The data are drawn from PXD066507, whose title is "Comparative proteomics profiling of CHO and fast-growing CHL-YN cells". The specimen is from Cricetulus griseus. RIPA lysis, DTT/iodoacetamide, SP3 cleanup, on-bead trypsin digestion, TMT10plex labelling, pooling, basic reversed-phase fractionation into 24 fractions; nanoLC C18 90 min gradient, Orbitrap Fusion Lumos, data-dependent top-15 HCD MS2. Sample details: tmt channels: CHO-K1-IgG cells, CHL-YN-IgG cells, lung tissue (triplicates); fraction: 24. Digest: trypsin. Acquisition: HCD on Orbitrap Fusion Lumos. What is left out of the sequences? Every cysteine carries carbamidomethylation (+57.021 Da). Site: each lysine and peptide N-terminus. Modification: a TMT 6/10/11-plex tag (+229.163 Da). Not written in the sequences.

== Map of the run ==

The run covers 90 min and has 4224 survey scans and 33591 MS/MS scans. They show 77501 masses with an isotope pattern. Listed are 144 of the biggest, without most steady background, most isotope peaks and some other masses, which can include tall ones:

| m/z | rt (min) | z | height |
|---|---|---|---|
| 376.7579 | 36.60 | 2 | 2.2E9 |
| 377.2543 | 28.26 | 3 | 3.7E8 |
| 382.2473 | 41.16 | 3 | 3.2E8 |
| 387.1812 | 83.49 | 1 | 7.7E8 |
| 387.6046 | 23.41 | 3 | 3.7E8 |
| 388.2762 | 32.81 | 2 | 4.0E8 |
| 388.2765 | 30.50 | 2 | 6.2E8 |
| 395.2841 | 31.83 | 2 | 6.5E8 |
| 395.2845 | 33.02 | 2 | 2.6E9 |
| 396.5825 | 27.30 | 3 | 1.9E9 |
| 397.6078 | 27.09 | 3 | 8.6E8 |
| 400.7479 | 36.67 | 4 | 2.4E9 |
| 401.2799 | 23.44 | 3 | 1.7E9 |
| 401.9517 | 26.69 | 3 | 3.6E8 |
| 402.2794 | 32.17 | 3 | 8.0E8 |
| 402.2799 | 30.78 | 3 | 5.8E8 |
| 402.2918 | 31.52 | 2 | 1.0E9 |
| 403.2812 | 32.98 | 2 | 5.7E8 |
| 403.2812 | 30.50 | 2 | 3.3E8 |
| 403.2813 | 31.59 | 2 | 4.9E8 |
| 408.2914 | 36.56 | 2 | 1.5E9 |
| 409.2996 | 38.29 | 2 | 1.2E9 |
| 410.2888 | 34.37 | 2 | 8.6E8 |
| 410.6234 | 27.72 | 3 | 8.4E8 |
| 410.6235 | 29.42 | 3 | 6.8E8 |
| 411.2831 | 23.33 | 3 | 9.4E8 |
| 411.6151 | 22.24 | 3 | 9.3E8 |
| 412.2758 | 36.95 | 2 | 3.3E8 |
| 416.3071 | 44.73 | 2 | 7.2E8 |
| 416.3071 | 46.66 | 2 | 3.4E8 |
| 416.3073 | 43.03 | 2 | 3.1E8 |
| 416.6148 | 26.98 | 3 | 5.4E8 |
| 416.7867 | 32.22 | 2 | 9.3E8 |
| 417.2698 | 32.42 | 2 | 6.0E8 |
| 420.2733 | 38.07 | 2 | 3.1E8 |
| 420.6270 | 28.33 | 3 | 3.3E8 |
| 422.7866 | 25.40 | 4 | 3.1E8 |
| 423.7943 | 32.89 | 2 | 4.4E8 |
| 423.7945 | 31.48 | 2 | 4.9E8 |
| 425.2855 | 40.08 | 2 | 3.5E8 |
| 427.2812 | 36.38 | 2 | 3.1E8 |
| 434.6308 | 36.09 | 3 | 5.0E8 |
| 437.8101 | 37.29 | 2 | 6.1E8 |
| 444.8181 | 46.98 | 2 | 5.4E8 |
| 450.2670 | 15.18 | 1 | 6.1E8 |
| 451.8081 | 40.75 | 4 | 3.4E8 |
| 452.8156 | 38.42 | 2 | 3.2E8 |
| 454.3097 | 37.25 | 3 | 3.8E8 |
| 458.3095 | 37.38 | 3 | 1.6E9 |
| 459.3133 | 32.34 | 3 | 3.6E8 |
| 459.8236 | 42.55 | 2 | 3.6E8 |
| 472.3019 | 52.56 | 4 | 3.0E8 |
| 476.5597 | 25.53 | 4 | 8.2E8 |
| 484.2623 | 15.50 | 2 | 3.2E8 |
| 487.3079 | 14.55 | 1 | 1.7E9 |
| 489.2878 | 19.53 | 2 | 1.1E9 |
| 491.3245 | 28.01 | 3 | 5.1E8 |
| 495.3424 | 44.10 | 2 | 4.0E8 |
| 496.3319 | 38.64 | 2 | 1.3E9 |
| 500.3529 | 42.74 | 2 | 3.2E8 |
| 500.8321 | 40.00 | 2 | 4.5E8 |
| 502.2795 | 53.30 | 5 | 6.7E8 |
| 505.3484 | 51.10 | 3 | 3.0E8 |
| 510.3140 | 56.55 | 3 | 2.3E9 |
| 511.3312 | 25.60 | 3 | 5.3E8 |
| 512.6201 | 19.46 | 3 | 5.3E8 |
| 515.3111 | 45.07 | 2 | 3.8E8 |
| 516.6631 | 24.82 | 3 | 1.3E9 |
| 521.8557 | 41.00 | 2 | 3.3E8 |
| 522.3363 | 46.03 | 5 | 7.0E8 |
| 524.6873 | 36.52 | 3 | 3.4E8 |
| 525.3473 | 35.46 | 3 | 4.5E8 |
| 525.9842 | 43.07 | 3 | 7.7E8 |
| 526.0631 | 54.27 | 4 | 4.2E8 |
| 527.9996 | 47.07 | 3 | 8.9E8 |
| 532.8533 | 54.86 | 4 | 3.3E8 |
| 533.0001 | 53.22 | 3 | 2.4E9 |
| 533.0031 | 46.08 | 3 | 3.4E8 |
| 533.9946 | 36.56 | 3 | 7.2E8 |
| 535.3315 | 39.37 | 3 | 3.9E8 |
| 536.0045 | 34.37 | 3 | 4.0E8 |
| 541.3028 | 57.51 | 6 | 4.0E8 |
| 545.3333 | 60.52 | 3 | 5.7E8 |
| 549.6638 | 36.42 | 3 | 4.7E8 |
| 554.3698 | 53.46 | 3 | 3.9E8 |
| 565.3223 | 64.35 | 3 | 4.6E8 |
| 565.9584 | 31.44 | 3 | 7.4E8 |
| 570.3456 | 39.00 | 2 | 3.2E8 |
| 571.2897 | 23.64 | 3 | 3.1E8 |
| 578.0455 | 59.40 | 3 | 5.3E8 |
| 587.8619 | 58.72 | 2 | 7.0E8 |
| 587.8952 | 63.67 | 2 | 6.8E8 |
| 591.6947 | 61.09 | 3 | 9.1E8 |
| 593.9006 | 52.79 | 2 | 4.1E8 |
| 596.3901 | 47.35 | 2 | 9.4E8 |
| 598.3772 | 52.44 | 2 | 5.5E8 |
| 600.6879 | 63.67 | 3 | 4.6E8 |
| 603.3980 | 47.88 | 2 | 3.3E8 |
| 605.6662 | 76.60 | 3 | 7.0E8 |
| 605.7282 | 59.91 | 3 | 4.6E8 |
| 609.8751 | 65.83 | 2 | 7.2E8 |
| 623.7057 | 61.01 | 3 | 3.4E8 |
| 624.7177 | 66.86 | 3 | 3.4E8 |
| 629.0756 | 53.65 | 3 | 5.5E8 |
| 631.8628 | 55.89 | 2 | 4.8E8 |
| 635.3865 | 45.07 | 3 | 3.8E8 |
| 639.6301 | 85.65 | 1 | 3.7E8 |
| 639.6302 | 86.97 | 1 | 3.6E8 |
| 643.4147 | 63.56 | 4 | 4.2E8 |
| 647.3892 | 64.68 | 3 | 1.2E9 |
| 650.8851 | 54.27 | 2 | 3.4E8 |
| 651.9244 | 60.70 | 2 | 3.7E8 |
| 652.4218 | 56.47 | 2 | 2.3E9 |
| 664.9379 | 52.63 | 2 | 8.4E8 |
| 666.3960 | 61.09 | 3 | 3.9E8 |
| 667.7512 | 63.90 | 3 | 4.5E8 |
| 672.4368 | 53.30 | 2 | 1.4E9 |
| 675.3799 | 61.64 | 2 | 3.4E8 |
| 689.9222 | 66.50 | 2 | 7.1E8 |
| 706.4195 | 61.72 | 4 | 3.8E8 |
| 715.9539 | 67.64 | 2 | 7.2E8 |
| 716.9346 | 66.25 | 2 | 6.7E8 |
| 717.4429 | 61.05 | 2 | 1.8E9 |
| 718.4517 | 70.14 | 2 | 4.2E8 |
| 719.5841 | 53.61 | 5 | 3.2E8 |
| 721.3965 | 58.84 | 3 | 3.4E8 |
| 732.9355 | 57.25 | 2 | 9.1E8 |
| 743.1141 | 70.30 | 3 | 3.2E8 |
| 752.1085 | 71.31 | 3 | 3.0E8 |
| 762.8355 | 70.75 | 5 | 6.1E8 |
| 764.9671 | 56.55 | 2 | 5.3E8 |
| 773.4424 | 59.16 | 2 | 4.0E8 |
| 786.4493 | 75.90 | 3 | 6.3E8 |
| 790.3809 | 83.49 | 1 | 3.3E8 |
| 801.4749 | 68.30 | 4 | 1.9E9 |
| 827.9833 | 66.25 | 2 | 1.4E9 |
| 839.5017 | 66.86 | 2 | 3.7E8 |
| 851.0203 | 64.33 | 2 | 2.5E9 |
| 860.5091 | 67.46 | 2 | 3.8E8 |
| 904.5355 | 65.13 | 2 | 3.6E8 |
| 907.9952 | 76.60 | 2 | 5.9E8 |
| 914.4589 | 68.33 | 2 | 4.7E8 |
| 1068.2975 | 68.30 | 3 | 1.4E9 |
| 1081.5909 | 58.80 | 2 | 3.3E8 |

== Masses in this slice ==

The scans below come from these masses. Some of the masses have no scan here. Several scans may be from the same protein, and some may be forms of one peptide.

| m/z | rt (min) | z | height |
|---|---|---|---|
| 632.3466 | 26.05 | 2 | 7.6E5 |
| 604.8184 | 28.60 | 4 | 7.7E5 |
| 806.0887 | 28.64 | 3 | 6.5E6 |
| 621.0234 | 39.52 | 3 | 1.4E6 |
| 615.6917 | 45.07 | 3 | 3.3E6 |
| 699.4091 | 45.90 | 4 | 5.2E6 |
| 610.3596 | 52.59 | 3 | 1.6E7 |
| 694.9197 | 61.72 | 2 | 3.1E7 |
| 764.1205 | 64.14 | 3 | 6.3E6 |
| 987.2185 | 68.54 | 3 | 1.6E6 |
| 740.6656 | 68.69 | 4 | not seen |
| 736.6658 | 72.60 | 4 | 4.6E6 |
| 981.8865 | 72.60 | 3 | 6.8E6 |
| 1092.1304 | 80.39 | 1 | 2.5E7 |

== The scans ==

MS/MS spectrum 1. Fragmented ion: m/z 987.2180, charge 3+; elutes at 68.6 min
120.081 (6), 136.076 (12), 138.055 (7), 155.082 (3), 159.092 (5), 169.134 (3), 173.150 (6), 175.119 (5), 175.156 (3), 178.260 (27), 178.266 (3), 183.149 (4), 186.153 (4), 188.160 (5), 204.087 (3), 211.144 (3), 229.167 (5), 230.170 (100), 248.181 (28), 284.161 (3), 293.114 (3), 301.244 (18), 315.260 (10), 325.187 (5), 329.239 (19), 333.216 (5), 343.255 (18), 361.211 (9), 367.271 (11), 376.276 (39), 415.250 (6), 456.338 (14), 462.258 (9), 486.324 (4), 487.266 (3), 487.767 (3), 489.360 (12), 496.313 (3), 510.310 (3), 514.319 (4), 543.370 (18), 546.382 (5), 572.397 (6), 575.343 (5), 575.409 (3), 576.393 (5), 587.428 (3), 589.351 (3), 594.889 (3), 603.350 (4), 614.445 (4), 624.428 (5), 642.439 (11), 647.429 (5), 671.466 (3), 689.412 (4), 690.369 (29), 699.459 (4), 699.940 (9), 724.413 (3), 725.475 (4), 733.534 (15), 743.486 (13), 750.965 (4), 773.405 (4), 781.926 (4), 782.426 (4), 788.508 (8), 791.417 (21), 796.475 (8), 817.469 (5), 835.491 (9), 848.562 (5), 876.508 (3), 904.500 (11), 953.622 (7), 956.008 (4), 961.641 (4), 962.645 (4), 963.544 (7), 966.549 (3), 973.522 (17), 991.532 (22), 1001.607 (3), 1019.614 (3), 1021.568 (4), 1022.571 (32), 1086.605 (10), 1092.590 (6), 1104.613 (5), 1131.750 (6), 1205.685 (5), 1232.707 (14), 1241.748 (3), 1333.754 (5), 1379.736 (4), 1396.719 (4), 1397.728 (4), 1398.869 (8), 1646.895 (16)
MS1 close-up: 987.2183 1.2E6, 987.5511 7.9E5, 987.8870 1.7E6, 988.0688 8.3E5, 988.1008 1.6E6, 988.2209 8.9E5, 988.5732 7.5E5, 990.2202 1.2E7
Peptide call: MTLDTLSIYETPSM(ox)GLLDKK [almost certain]
Source protein: Eukaryotic translation initiation factor 3 subunit B (Eif3b, A0A3L7HQ14)
Peaks accounted for:
  230.170 intact tag
  376.276 y1
  690.369 b4
  991.532 b7
  791.417 b5
  973.522 b7-H2O
  733.534 y2
  136.076 imm(Y)
  904.500 b6
  367.271 y2++
  1086.605 b8-H2O
  462.258 b2
  361.211 b1
  1398.869 y9-CH4SO
  963.544 a7
  1131.750 y6
  333.216 a1
  575.343 b3
  1104.613 b8
  848.562 y3
  1397.728 b10 M+1
  1396.719 b10
  962.645 y4 M+1
  773.405 b5-H2O
  961.641 y4
  699.459 internal-LLDK
  876.508 a6

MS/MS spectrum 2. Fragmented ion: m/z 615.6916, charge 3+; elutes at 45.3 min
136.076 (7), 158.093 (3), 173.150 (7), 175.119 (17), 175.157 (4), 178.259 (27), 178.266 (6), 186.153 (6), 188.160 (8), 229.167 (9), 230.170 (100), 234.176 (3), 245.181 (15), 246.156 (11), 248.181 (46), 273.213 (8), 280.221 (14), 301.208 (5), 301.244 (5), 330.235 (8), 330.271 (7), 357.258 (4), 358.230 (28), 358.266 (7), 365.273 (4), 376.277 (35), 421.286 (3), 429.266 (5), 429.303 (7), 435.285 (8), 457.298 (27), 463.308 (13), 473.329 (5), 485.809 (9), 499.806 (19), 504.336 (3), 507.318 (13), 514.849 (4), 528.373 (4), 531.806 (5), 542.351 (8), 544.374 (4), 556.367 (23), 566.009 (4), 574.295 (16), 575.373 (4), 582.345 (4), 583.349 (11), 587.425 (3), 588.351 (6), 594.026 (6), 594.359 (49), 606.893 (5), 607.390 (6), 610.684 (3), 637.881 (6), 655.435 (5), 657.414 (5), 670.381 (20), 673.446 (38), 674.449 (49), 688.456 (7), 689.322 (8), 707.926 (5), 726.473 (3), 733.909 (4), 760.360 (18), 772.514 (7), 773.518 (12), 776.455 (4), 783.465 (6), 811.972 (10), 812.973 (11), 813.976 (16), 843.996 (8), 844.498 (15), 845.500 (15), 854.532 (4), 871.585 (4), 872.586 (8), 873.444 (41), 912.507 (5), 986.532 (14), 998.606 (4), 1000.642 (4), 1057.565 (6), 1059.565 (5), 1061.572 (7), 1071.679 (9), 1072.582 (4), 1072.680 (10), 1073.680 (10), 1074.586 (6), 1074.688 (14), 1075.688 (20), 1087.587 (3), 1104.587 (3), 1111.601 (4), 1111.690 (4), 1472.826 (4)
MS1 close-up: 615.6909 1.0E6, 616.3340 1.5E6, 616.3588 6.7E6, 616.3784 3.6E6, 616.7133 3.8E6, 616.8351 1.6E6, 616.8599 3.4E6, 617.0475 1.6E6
Peptide call: KM(ox)AQELYMK [highly likely]
Source protein: Eukaryotic translation initiation factor 3 subunit B (Eif3b, A0A3L7HQ14)
Peaks accounted for:
  230.170 intact tag
  594.359 prec-CH4SO+++
  376.277 y1
  670.381 y3
  507.318 y2
  358.266 y1-H2O
  136.076 imm(Y)
  783.465 y4
  588.351 b6++
  912.507 y5
  531.806 b5++
  998.606 b5-CH4SO
  1111.601 y7
  1111.690 b6-CH4SO
  587.425 b1

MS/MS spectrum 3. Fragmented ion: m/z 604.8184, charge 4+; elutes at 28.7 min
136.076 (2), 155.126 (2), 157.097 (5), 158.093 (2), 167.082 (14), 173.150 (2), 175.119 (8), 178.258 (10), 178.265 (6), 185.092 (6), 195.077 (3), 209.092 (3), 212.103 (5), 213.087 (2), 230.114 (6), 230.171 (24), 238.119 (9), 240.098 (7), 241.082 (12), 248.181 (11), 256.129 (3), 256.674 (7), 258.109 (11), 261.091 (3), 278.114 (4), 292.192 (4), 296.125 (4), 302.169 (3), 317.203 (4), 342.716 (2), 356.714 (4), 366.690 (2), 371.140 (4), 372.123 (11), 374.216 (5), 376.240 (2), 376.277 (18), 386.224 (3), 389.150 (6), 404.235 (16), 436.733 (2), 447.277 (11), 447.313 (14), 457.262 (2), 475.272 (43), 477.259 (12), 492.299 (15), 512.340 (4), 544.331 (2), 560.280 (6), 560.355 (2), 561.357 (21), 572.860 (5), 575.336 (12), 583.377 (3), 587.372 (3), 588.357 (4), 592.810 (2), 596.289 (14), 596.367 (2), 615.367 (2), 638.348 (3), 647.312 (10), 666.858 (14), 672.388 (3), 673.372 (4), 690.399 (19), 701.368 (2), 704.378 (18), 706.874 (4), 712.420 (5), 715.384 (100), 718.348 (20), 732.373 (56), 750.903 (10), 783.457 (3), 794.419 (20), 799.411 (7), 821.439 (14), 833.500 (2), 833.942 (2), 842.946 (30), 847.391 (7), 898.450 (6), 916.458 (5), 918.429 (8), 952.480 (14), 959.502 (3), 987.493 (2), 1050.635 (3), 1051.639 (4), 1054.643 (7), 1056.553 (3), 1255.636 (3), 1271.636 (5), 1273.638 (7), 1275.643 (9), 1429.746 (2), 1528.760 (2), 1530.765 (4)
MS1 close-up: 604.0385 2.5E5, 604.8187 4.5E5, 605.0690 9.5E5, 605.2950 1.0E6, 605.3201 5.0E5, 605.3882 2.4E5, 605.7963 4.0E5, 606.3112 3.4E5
Peptide call: SSAQEPSAPGKAEASGEQAR [almost certain]
Source protein: Eukaryotic translation initiation factor 3 subunit B (Eif3b, A0A3L7HQ14)
Peaks accounted for:
  715.384 y12++
  732.373 b5
  475.272 b3
  842.946 y15++
  230.171 intact tag
  718.348 y7
  794.419 y14++
  704.378 a5
  404.235 b2
  167.082 internal-PS-H2O
  666.858 y11++
  477.259 y12+++
  447.277 a3
  258.109 internal-QE
  647.312 y6
  750.903 y13++
  238.119 internal-PSA-H2O
  918.429 y9
  175.119 y1
  847.391 y8
  240.098 internal-QE-H2O
  560.280 y5
  230.114 internal-QE-CO
  185.092 internal-PS
  898.450 b7-H2O
  712.420 internal-PGKAE
  916.458 b7
  374.216 y3
  157.097 internal-PS-CO
  317.203 b1
  512.340 internal-PGK
  706.874 y12-NH3++
  583.377 internal-APGK
  386.224 b2-H2O
  783.457 internal-PGKAEA
  638.348 y10++
  256.129 internal-PSA
  959.502 a8
  376.240 a2
  833.942 y15-H2O++
  457.262 b3-H2O
  615.367 internal-GKAE
  158.093 y1-NH3
  987.493 b8

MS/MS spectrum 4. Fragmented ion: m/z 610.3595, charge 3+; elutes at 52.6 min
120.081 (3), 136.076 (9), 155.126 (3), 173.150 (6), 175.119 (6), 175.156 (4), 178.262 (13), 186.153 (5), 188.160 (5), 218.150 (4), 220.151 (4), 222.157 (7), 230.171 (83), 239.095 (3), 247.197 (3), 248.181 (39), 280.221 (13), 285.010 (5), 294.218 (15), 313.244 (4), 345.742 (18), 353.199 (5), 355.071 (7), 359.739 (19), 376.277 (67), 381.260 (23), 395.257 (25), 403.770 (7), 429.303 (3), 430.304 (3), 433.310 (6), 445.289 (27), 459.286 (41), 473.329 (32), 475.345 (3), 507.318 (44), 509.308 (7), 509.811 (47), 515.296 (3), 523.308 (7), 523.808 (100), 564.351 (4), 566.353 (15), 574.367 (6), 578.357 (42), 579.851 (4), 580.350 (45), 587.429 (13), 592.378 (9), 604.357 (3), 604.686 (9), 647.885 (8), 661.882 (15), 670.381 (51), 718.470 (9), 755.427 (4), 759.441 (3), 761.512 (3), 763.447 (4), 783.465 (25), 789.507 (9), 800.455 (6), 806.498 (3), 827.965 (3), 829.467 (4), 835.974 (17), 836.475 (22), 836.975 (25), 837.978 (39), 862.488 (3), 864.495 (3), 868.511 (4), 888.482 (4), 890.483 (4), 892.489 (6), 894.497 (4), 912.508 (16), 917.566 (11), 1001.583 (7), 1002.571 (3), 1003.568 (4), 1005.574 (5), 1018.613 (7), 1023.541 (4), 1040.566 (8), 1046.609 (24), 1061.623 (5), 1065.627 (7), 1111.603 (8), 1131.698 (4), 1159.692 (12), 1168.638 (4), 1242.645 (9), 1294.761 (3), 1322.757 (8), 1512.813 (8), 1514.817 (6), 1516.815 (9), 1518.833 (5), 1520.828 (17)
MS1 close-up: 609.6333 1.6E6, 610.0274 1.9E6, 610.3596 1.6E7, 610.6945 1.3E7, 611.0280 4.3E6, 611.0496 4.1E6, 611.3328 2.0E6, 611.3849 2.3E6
Relative to scan 2, this peptide measures about 16.00 Da lighter. Recurring here: scan 2's b1, y1, y2, y3, y4, y5 and y7. Moved by the same mass, divided by the ion's charge: scan 2's b5++ to 523.808, b6++ to 580.350.
Peptide call: KMAQELYMK [almost certain]
Source protein: Eukaryotic translation initiation factor 3 subunit B (Eif3b, A0A3L7HQ14)
Peaks accounted for:
  523.808 b5++
  230.171 intact tag
  376.277 y1
  670.381 y3
  580.350 b6++
  507.318 y2
  459.286 b4++
  783.465 y4
  395.257 b3++
  1046.609 b5
  359.739 b2++
  912.508 y5
  661.882 b7++
  294.218 b1++
  587.429 b1
  1159.692 b6
  917.566 b4
  136.076 imm(Y)
  789.507 b3
  1242.645 y8
  604.686 prec-NH3+++
  718.470 b2
  1040.566 y6
  1322.757 b7
  1111.603 y7
  1018.613 a5
  1023.541 y6-NH3
  1131.698 a6
  894.497 y5-H2O
  761.512 a3
  604.357 prec-H2O+++
  1294.761 a7
  515.296 b5-NH3++

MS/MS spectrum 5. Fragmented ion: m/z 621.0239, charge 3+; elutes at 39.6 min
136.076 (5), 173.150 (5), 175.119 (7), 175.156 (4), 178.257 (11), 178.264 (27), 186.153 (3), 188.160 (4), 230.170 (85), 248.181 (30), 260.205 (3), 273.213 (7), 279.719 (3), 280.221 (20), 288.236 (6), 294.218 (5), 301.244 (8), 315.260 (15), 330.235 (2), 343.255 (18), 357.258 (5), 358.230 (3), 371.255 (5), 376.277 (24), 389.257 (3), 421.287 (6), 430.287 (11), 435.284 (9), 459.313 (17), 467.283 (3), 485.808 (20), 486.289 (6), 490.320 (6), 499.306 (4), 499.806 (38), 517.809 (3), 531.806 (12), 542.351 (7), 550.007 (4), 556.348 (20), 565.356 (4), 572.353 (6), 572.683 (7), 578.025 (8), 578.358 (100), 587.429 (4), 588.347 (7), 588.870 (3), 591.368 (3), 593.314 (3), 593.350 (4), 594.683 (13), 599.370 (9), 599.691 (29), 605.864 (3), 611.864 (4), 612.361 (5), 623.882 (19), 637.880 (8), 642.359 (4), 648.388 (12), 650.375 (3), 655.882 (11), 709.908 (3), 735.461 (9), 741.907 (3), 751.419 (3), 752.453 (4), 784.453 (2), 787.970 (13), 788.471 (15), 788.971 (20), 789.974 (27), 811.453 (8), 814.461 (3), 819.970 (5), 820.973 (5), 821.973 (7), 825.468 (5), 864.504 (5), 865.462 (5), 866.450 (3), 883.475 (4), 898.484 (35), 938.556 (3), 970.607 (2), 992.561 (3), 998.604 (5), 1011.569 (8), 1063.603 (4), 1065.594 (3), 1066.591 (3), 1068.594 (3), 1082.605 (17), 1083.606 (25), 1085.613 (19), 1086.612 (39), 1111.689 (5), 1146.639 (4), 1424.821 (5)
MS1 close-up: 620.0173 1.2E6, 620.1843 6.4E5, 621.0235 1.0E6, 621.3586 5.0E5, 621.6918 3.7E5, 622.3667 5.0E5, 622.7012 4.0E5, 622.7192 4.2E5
Compared with scan 2, the neutral mass is about 16.00 Da heavier. Shared peaks include that scan's b1, b5++, b6++ and y1.
Peptide call: KM(ox)AQELYM(ox)K [highly likely]
Source protein: Eukaryotic translation initiation factor 3 subunit B (Eif3b, A0A3L7HQ14)
Peaks accounted for:
  230.170 intact tag
  599.691 prec-CH4SO+++
  376.277 y1
  459.313 y2-CH4SO
  788.471 b3-NH3
  531.806 b5++
  735.461 y4-CH4SO
  588.347 b6++
  294.218 b1++
  998.604 b5-CH4SO
  864.504 y5-CH4SO
  136.076 imm(Y)
  1111.689 b6-CH4SO
  1063.603 y7-CH4SO
  587.429 b1
  992.561 y6-CH4SO
  467.283 b4++
Further peaks fit a co-eluting peptide: ISYGTNK, 2+, precursor 620.87. Ions: b2 430.287, y2 490.320, y3 591.368, b3 593.350, y4 648.388, b4 650.375, b5 751.419, y5 811.453, b6 865.462, y6 898.484

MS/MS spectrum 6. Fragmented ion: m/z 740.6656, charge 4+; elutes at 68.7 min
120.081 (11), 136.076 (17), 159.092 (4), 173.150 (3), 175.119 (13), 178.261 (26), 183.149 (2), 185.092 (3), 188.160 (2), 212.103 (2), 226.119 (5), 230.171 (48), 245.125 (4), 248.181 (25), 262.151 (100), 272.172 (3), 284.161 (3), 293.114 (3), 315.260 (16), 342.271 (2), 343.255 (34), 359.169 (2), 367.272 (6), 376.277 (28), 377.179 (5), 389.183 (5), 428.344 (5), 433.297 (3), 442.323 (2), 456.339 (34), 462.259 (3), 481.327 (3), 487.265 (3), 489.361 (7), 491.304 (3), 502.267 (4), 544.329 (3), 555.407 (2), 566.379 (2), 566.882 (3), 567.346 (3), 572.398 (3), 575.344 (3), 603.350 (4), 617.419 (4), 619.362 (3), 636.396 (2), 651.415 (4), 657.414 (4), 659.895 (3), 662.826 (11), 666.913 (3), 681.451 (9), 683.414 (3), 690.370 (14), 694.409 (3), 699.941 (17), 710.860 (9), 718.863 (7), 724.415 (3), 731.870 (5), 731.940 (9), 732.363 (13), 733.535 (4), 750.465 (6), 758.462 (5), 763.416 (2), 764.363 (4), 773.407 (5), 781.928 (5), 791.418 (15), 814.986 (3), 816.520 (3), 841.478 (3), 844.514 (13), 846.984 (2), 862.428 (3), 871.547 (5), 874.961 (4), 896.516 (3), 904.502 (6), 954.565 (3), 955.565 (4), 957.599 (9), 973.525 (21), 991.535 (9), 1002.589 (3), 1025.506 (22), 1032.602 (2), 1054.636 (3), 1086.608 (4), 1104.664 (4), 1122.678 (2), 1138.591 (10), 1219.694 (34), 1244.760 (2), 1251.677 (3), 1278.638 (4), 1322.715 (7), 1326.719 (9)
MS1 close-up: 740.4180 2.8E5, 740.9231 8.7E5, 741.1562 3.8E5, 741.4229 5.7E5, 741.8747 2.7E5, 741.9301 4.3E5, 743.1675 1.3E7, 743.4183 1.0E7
The same neutral mass as scan 1, in a different charge state and at about the same time. Shared peaks include that scan's b3, b4, b5, b6, b7, y1, y2 and y2++.
Peptide call: MTLDTLSIYETPSM(ox)GLLDKK [almost certain]
Source protein: Eukaryotic translation initiation factor 3 subunit B (Eif3b, A0A3L7HQ14)
Peaks accounted for:
  230.171 intact tag
  376.277 y1
  973.525 b7-H2O
  136.076 imm(Y)
  699.941 y9-CH4SO++
  791.418 b5
  690.370 b4
  991.535 b7
  731.940 y9++
  367.272 y2++
  904.502 b6
  773.407 b5-H2O
  651.415 y8-CH4SO++
  1086.608 b8-H2O
  733.535 y2
  575.344 b3
  481.327 y4++
  683.414 y8++
  814.986 y11-CH4SO++
  566.882 y6++ M+1
  462.259 b2
  846.984 y11++
  566.379 y6++

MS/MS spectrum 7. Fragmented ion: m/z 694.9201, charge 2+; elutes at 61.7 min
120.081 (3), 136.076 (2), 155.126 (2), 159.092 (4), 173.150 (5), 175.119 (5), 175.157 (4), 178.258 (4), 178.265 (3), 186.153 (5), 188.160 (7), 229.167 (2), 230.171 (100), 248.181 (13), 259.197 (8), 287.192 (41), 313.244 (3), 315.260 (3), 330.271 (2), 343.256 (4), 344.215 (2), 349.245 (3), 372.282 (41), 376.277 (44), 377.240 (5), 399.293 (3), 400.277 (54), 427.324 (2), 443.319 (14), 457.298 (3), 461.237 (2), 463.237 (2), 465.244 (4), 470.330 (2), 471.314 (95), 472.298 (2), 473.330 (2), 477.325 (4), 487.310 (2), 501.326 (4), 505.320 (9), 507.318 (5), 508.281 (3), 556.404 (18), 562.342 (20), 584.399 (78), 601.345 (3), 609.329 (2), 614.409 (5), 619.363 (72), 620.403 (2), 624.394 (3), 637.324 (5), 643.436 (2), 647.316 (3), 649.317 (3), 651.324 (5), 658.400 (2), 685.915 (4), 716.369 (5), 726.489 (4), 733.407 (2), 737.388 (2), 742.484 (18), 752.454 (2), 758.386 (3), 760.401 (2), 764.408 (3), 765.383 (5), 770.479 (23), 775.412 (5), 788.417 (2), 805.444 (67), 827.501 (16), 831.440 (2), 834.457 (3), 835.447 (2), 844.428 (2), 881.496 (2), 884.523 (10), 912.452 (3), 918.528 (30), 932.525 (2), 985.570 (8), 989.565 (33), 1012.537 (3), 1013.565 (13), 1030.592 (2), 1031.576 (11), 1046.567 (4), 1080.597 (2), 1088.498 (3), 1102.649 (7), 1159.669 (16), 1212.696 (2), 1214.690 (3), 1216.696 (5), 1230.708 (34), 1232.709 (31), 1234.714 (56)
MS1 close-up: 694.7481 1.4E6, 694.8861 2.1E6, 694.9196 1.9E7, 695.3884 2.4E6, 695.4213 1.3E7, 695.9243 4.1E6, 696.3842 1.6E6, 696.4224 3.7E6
Peptide call: GIALWGGEK [almost certain]
Source protein: Eukaryotic translation initiation factor 3 subunit B (Eif3b, A0A3L7HQ14)
Peaks accounted for:
  230.171 intact tag
  471.314 b3
  584.399 b4
  619.363 y4
  805.444 y5
  400.277 b2
  376.277 y1
  372.282 a2
  287.192 b1
  989.565 y7
  918.528 y6
  770.479 b5
  562.342 y3
  556.404 a4
  742.484 a5
  827.501 b6
  443.319 a3
  1013.565 b8
  884.523 b7
  505.320 y2
  259.197 a1
  985.570 a8
  1102.649 y8
  159.092 imm(W)
  685.915 prec-H2O++
  788.417 y5-NH3
  487.310 y2-H2O

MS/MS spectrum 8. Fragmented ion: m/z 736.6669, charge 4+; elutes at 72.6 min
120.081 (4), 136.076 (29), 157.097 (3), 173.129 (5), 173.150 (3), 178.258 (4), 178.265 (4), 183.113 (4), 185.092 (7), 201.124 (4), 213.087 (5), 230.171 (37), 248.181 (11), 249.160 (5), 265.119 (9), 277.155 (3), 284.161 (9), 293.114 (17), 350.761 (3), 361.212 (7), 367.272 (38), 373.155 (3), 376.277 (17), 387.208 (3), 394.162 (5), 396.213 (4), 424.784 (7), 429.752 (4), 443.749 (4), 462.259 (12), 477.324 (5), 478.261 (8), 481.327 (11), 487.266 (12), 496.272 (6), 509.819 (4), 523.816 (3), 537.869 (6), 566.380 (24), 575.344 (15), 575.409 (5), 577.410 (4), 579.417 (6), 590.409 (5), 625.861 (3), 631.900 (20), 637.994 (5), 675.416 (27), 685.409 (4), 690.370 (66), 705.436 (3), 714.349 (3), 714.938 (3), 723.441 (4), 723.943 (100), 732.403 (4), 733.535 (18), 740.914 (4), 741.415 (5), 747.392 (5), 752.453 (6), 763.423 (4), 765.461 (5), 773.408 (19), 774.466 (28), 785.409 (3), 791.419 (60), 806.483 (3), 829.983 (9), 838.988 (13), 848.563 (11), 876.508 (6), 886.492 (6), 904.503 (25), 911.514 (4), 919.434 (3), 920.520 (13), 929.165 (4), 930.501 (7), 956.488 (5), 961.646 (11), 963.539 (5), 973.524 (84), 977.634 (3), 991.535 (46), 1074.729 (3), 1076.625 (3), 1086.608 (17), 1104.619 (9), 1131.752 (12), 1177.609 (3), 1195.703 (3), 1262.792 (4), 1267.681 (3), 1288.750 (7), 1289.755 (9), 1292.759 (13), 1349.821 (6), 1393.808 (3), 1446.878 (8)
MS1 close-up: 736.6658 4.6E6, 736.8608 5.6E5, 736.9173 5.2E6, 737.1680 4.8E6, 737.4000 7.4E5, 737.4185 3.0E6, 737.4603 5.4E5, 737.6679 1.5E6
Relative to scan 1, this peptide measures about 15.99 Da lighter. The peaks in common include that scan's b7, b8, y1, y2, y2++, y3, y4 and y6.
Peptide call: MTLDTLSIYETPSMGLLDKK [almost certain]
Source protein: Eukaryotic translation initiation factor 3 subunit B (Eif3b, A0A3L7HQ14)
Peaks accounted for:
  723.943 y9++
  973.524 b7-H2O
  690.370 b4
  791.419 b5
  991.535 b7
  367.272 y2++
  230.171 intact tag
  136.076 imm(Y)
  774.466 y10++
  675.416 y8++
  904.503 b6
  566.380 y6++
  631.900 y7++
  773.408 b5-H2O
  733.535 y2
  1086.608 b8-H2O
  376.277 y1
  293.114 internal-YE
  575.344 b3
  838.988 y11++
  920.520 y12++
  462.259 b2
  1131.752 y6
  848.563 y3
  961.646 y4
  481.327 y4++
  1104.619 b8
  265.119 internal-YE-CO
  829.983 y11-H2O++
  1446.878 y9
  361.212 b1
  185.092 internal-PS
  424.784 y3++
  537.869 y5++
  886.492 b6-H2O
  876.508 a6
  1349.821 y8
  765.461 y10-H2O++
  249.160 internal-IY-CO
  173.129 internal-LS-CO
  963.539 a7
  394.162 internal-YET
  732.403 prec-NH3++++
  1262.792 y7
  201.124 internal-LS
  763.423 a5
  183.113 internal-LS-H2O
  911.514 y12-H2O++
  714.938 y9-H2O++
  1074.729 y5
  373.155 internal-PSMG
  1267.681 b9
  277.155 internal-IY
  1076.625 a8
  157.097 internal-PS-CO

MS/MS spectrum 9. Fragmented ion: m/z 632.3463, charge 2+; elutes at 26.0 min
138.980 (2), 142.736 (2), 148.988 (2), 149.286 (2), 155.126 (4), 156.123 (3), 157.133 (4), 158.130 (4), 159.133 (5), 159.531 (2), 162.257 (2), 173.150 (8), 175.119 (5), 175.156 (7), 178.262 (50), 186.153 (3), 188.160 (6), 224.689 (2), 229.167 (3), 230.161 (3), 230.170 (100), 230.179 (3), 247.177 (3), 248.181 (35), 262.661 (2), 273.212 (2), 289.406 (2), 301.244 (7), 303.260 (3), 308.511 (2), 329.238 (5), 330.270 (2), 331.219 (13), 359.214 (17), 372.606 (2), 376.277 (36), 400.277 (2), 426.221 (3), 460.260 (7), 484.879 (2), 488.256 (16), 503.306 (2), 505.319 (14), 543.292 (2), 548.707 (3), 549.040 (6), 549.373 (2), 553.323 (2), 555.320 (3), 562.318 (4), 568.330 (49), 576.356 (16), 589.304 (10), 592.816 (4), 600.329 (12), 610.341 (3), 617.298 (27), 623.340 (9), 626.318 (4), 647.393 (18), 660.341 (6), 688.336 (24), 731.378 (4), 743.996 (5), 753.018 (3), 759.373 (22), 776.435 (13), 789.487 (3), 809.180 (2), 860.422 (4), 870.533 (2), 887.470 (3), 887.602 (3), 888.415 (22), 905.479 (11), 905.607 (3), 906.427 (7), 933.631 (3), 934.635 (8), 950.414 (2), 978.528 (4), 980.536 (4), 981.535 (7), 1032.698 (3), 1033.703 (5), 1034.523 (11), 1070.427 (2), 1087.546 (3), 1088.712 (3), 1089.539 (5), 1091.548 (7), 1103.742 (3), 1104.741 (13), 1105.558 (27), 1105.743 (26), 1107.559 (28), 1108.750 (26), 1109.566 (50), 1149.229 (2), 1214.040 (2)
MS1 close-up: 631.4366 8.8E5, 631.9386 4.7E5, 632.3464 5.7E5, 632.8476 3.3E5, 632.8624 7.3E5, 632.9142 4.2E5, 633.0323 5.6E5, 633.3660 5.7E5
Peptide call: EEEAAEK [almost certain]
Source protein: Probable ATP-dependent RNA helicase DHX34 (Dhx34, A0A9J7K1D9)
Peaks accounted for:
  230.170 intact tag
  376.277 y1
  617.298 b3
  688.336 b4
  888.415 b6
  759.373 b5
  647.393 y4
  359.214 b1
  488.256 b2
  576.356 y3
  505.319 y2
  776.435 y5
  331.219 a1
  905.479 y6
  589.304 a3
  623.340 prec-H2O++
  460.260 a2
  660.341 a4
  731.378 a5
  860.422 a6
  887.470 y6-H2O

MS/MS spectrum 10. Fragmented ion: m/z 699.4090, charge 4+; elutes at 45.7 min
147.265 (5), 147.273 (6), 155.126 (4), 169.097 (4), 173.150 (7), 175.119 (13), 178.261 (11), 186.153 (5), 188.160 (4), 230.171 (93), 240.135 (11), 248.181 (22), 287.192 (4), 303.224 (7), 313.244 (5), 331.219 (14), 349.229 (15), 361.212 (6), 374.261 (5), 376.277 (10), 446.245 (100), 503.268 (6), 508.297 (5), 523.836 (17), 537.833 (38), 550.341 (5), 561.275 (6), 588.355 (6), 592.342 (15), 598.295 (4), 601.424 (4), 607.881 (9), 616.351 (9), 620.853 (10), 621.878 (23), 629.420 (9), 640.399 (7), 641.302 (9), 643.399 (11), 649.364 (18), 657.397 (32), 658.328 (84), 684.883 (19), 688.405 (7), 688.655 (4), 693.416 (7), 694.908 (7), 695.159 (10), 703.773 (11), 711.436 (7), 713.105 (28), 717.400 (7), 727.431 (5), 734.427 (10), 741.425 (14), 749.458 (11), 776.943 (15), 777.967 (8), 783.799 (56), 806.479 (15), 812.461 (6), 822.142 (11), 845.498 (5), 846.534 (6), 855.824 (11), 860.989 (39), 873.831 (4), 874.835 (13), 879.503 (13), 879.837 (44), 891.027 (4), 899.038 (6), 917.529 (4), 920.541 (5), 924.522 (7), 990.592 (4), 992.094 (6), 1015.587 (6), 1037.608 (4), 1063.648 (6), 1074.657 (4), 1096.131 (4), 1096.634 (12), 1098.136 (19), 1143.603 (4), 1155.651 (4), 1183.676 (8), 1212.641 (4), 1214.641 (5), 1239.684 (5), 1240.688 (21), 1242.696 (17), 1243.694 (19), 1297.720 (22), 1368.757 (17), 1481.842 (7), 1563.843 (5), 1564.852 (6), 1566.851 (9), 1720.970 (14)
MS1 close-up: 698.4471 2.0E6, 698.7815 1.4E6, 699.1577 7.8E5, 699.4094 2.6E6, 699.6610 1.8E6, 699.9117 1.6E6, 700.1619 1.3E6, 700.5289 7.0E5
Peptide call: TN(deam)GLTKPAALAGGPAKPGGAGGSR [almost certain]
Source protein: Cullin-4A (A0A8C2MMH7)
Peaks accounted for:
  446.245 b2
  230.171 intact tag
  658.328 y8
  783.799 y22+++
  860.989 y18++
  537.833 b6++
  657.397 b9++
  713.105 b16+++
  621.878 b8++
  1297.720 y13
  1240.688 y12
  684.883 y14++
  649.364 y13++
  1368.757 y14
  592.342 y11++
  806.479 b13++
  776.943 y16++
  331.219 b1
  1720.970 y18
  741.425 y15++
  175.119 y1
  240.135 internal-PAA
  749.458 b11++
  822.142 y23+++
  620.853 y12++
  695.159 prec-NH3++++
  616.351 b4
  641.302 y8-NH3
  629.420 internal-GLTK
  777.967 b12++
  1183.676 y11
  1481.842 y15
  303.224 a1
  717.400 b5
  693.416 y19+++
  694.908 prec-H2O++++
  561.275 y7
  812.461 y17++
  1015.587 y9
  503.268 b3
  588.355 a4
  508.297 y9++
  169.097 internal-PA
  1074.657 b6

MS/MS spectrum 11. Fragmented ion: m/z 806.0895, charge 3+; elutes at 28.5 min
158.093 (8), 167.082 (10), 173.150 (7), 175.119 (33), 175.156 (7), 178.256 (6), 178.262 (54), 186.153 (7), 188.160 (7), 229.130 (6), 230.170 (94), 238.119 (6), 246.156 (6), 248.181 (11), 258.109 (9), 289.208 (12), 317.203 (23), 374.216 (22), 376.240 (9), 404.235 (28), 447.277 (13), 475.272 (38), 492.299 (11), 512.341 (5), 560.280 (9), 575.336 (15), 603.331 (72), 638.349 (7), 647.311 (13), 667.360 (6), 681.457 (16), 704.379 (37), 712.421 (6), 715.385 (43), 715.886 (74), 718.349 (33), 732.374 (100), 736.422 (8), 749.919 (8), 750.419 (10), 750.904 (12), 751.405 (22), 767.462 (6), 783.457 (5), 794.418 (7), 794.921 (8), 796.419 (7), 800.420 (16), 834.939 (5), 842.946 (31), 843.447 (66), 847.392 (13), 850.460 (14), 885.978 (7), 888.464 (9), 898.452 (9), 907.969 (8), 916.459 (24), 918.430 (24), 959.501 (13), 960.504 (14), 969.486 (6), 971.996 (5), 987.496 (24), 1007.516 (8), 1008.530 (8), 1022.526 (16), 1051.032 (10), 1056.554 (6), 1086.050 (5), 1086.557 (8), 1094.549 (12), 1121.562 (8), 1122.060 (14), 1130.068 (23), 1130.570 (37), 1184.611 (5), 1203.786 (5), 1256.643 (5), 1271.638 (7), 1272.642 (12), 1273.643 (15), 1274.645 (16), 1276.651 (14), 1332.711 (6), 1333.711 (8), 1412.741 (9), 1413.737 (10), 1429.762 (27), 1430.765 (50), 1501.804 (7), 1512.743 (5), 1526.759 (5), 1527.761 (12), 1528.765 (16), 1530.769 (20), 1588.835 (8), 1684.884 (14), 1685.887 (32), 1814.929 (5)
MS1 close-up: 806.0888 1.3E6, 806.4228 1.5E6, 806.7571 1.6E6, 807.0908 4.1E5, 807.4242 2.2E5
The same neutral mass as scan 3, at another charge and at about the same time. Shared peaks include that scan's y7, y8, y9, y10++, y12++, y13++, y14++ and y15++.
Peptide call: SSAQEPSAPGKAEASGEQAR [almost certain]
Source protein: Eukaryotic translation initiation factor 3 subunit B (Eif3b, A0A3L7HQ14)
Peaks accounted for:
  732.374 b5
  230.170 intact tag
  715.886 y12++ M+1
  603.331 b4
  715.385 y12++
  475.272 b3
  704.379 a5
  718.349 y7
  175.119 y1
  842.946 y15++
  404.235 b2
  1429.762 y12
  918.430 y9
  987.496 b8
  916.459 b7
  317.203 b1
  374.216 y3
  751.405 y13++ M+1
  800.420 prec-NH3+++
  575.336 a4
  1684.884 y15
  960.504 a8 M+1
  447.277 a3
  847.392 y8
  959.501 a8
  647.311 y6
  750.904 y13++
  289.208 a1
  750.419 b11++ M+1
  1413.737 y12-NH3 M+1
  898.452 b7-H2O
  560.280 y5
  1412.741 y12-NH3
  258.109 internal-QE
  888.464 a7
  376.240 a2
  1333.711 y11 M+1
  749.919 b11++
  794.921 y14++ M+1
  158.093 y1-NH3
  1086.557 b18++ M+1
  794.418 y14++
  638.349 y10++
  969.486 b8-H2O
  246.156 y2
  712.421 internal-PGKAE
  767.462 internal-PSAPGK
  229.130 y2-NH3
  1332.711 y11
  783.457 internal-PGKAEA
  512.341 internal-PGK
  1086.050 b18++

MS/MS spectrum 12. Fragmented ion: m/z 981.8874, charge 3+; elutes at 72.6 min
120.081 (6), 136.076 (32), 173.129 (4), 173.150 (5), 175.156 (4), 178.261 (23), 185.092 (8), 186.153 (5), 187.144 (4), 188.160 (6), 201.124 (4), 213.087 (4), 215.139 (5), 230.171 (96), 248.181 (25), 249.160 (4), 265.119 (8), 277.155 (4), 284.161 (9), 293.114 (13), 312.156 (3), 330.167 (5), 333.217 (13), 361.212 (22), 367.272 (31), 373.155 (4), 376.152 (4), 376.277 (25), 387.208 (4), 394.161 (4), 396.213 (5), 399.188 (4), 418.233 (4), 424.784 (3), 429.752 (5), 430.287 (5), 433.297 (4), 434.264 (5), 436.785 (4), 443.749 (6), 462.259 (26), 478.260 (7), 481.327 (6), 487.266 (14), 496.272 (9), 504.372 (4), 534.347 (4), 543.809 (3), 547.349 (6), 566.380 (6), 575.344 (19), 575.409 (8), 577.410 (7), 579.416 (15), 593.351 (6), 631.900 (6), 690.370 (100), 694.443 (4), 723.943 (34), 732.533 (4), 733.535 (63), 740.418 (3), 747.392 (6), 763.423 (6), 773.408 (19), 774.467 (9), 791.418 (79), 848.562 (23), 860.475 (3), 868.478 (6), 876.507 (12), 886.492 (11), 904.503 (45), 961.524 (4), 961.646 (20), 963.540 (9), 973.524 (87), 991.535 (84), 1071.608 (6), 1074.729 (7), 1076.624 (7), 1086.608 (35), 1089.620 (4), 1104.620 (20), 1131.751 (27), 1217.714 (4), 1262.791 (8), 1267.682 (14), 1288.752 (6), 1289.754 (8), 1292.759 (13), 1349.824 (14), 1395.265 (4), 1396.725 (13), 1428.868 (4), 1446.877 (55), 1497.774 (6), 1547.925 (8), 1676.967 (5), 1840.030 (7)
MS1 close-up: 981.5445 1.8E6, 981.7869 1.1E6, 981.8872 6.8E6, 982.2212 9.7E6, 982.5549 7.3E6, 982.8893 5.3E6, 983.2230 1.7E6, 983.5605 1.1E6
The same neutral mass as scan 8, at another charge and at about the same time. Recurring here: that scan's y6, y6++, y7, y7++, y8, y9, y9++ and y10++.
Peptide call: MTLDTLSIYETPSMGLLDKK [almost certain]
Source protein: Eukaryotic translation initiation factor 3 subunit B (Eif3b, A0A3L7HQ14)
Peaks accounted for:
  690.370 b4
  230.171 intact tag
  973.524 b7-H2O
  991.535 b7
  791.418 b5
  733.535 y2
  1446.877 y9
  904.503 b6
  1086.608 b8-H2O
  723.943 y9++
  136.076 imm(Y)
  367.272 y2++
  1131.751 y6
  462.259 b2
  376.277 y1
  848.562 y3
  361.212 b1
  1104.620 b8
  961.646 y4
  575.344 b3
  773.408 b5-H2O
  1349.824 y8
  1267.682 b9
  293.114 internal-YE
  1396.725 b10
  333.217 a1
  876.507 a6
  886.492 b6-H2O
  774.467 y10++
  963.540 a7
  1262.791 y7
  1547.925 y10
  265.119 internal-YE-CO
  185.092 internal-PS
  1076.624 a8
  1074.729 y5
  1840.030 y12
  763.423 a5
  547.349 a3
  1497.774 b11
  631.900 y7++
  566.380 y6++
  481.327 y4++
  1676.967 y11
  330.167 internal-TLD
  215.139 internal-TL
  434.264 a2
  1428.868 y9-H2O
  173.129 internal-LS-CO
  201.124 internal-LS
  249.160 internal-IY-CO
  187.144 internal-TL-CO
  394.161 internal-YET
  376.152 internal-YET-H2O
  277.155 internal-IY
  373.155 internal-PSMG
  312.156 internal-TLD-H2O
  424.784 y3++

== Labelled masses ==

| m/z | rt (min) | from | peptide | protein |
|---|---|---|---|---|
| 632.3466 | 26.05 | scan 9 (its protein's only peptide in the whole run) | EEEAAEK | Dhx34 (rests on one peptide) |
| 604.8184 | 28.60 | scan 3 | SSAQEPSAPGKAEASGEQAR | Eif3b |
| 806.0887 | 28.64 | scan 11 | SSAQEPSAPGKAEASGEQAR | Eif3b |
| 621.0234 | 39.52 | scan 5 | KM(ox)AQELYM(ox)K | Eif3b |
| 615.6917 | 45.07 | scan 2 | KM(ox)AQELYMK | Eif3b |
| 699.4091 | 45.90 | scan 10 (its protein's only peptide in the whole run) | TN(deam)GLTKPAALAGGPAKPGGAGGSR | Cullin-4A (A0A8C2MMH7) (rests on one peptide) |
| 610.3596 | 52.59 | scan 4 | KMAQELYMK | Eif3b |
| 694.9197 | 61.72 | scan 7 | GIALWGGEK | Eif3b |
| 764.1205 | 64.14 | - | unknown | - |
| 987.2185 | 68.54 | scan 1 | MTLDTLSIYETPSM(ox)GLLDKK | Eif3b |
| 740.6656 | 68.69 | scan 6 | MTLDTLSIYETPSM(ox)GLLDKK | Eif3b |
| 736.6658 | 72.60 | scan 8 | MTLDTLSIYETPSMGLLDKK | Eif3b |
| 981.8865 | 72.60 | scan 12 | MTLDTLSIYETPSMGLLDKK | Eif3b |
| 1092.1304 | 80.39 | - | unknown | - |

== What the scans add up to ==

- Scans 1, 2, 3, 4, 5, 6, 7, 8, 11 and 12: 4 peptides of Eukaryotic translation initiation factor 3 subunit B (Eif3b, A0A3L7HQ14). These scans cover residues 86-105, 343-351, 428-447 and 749-757 of its 801 residues.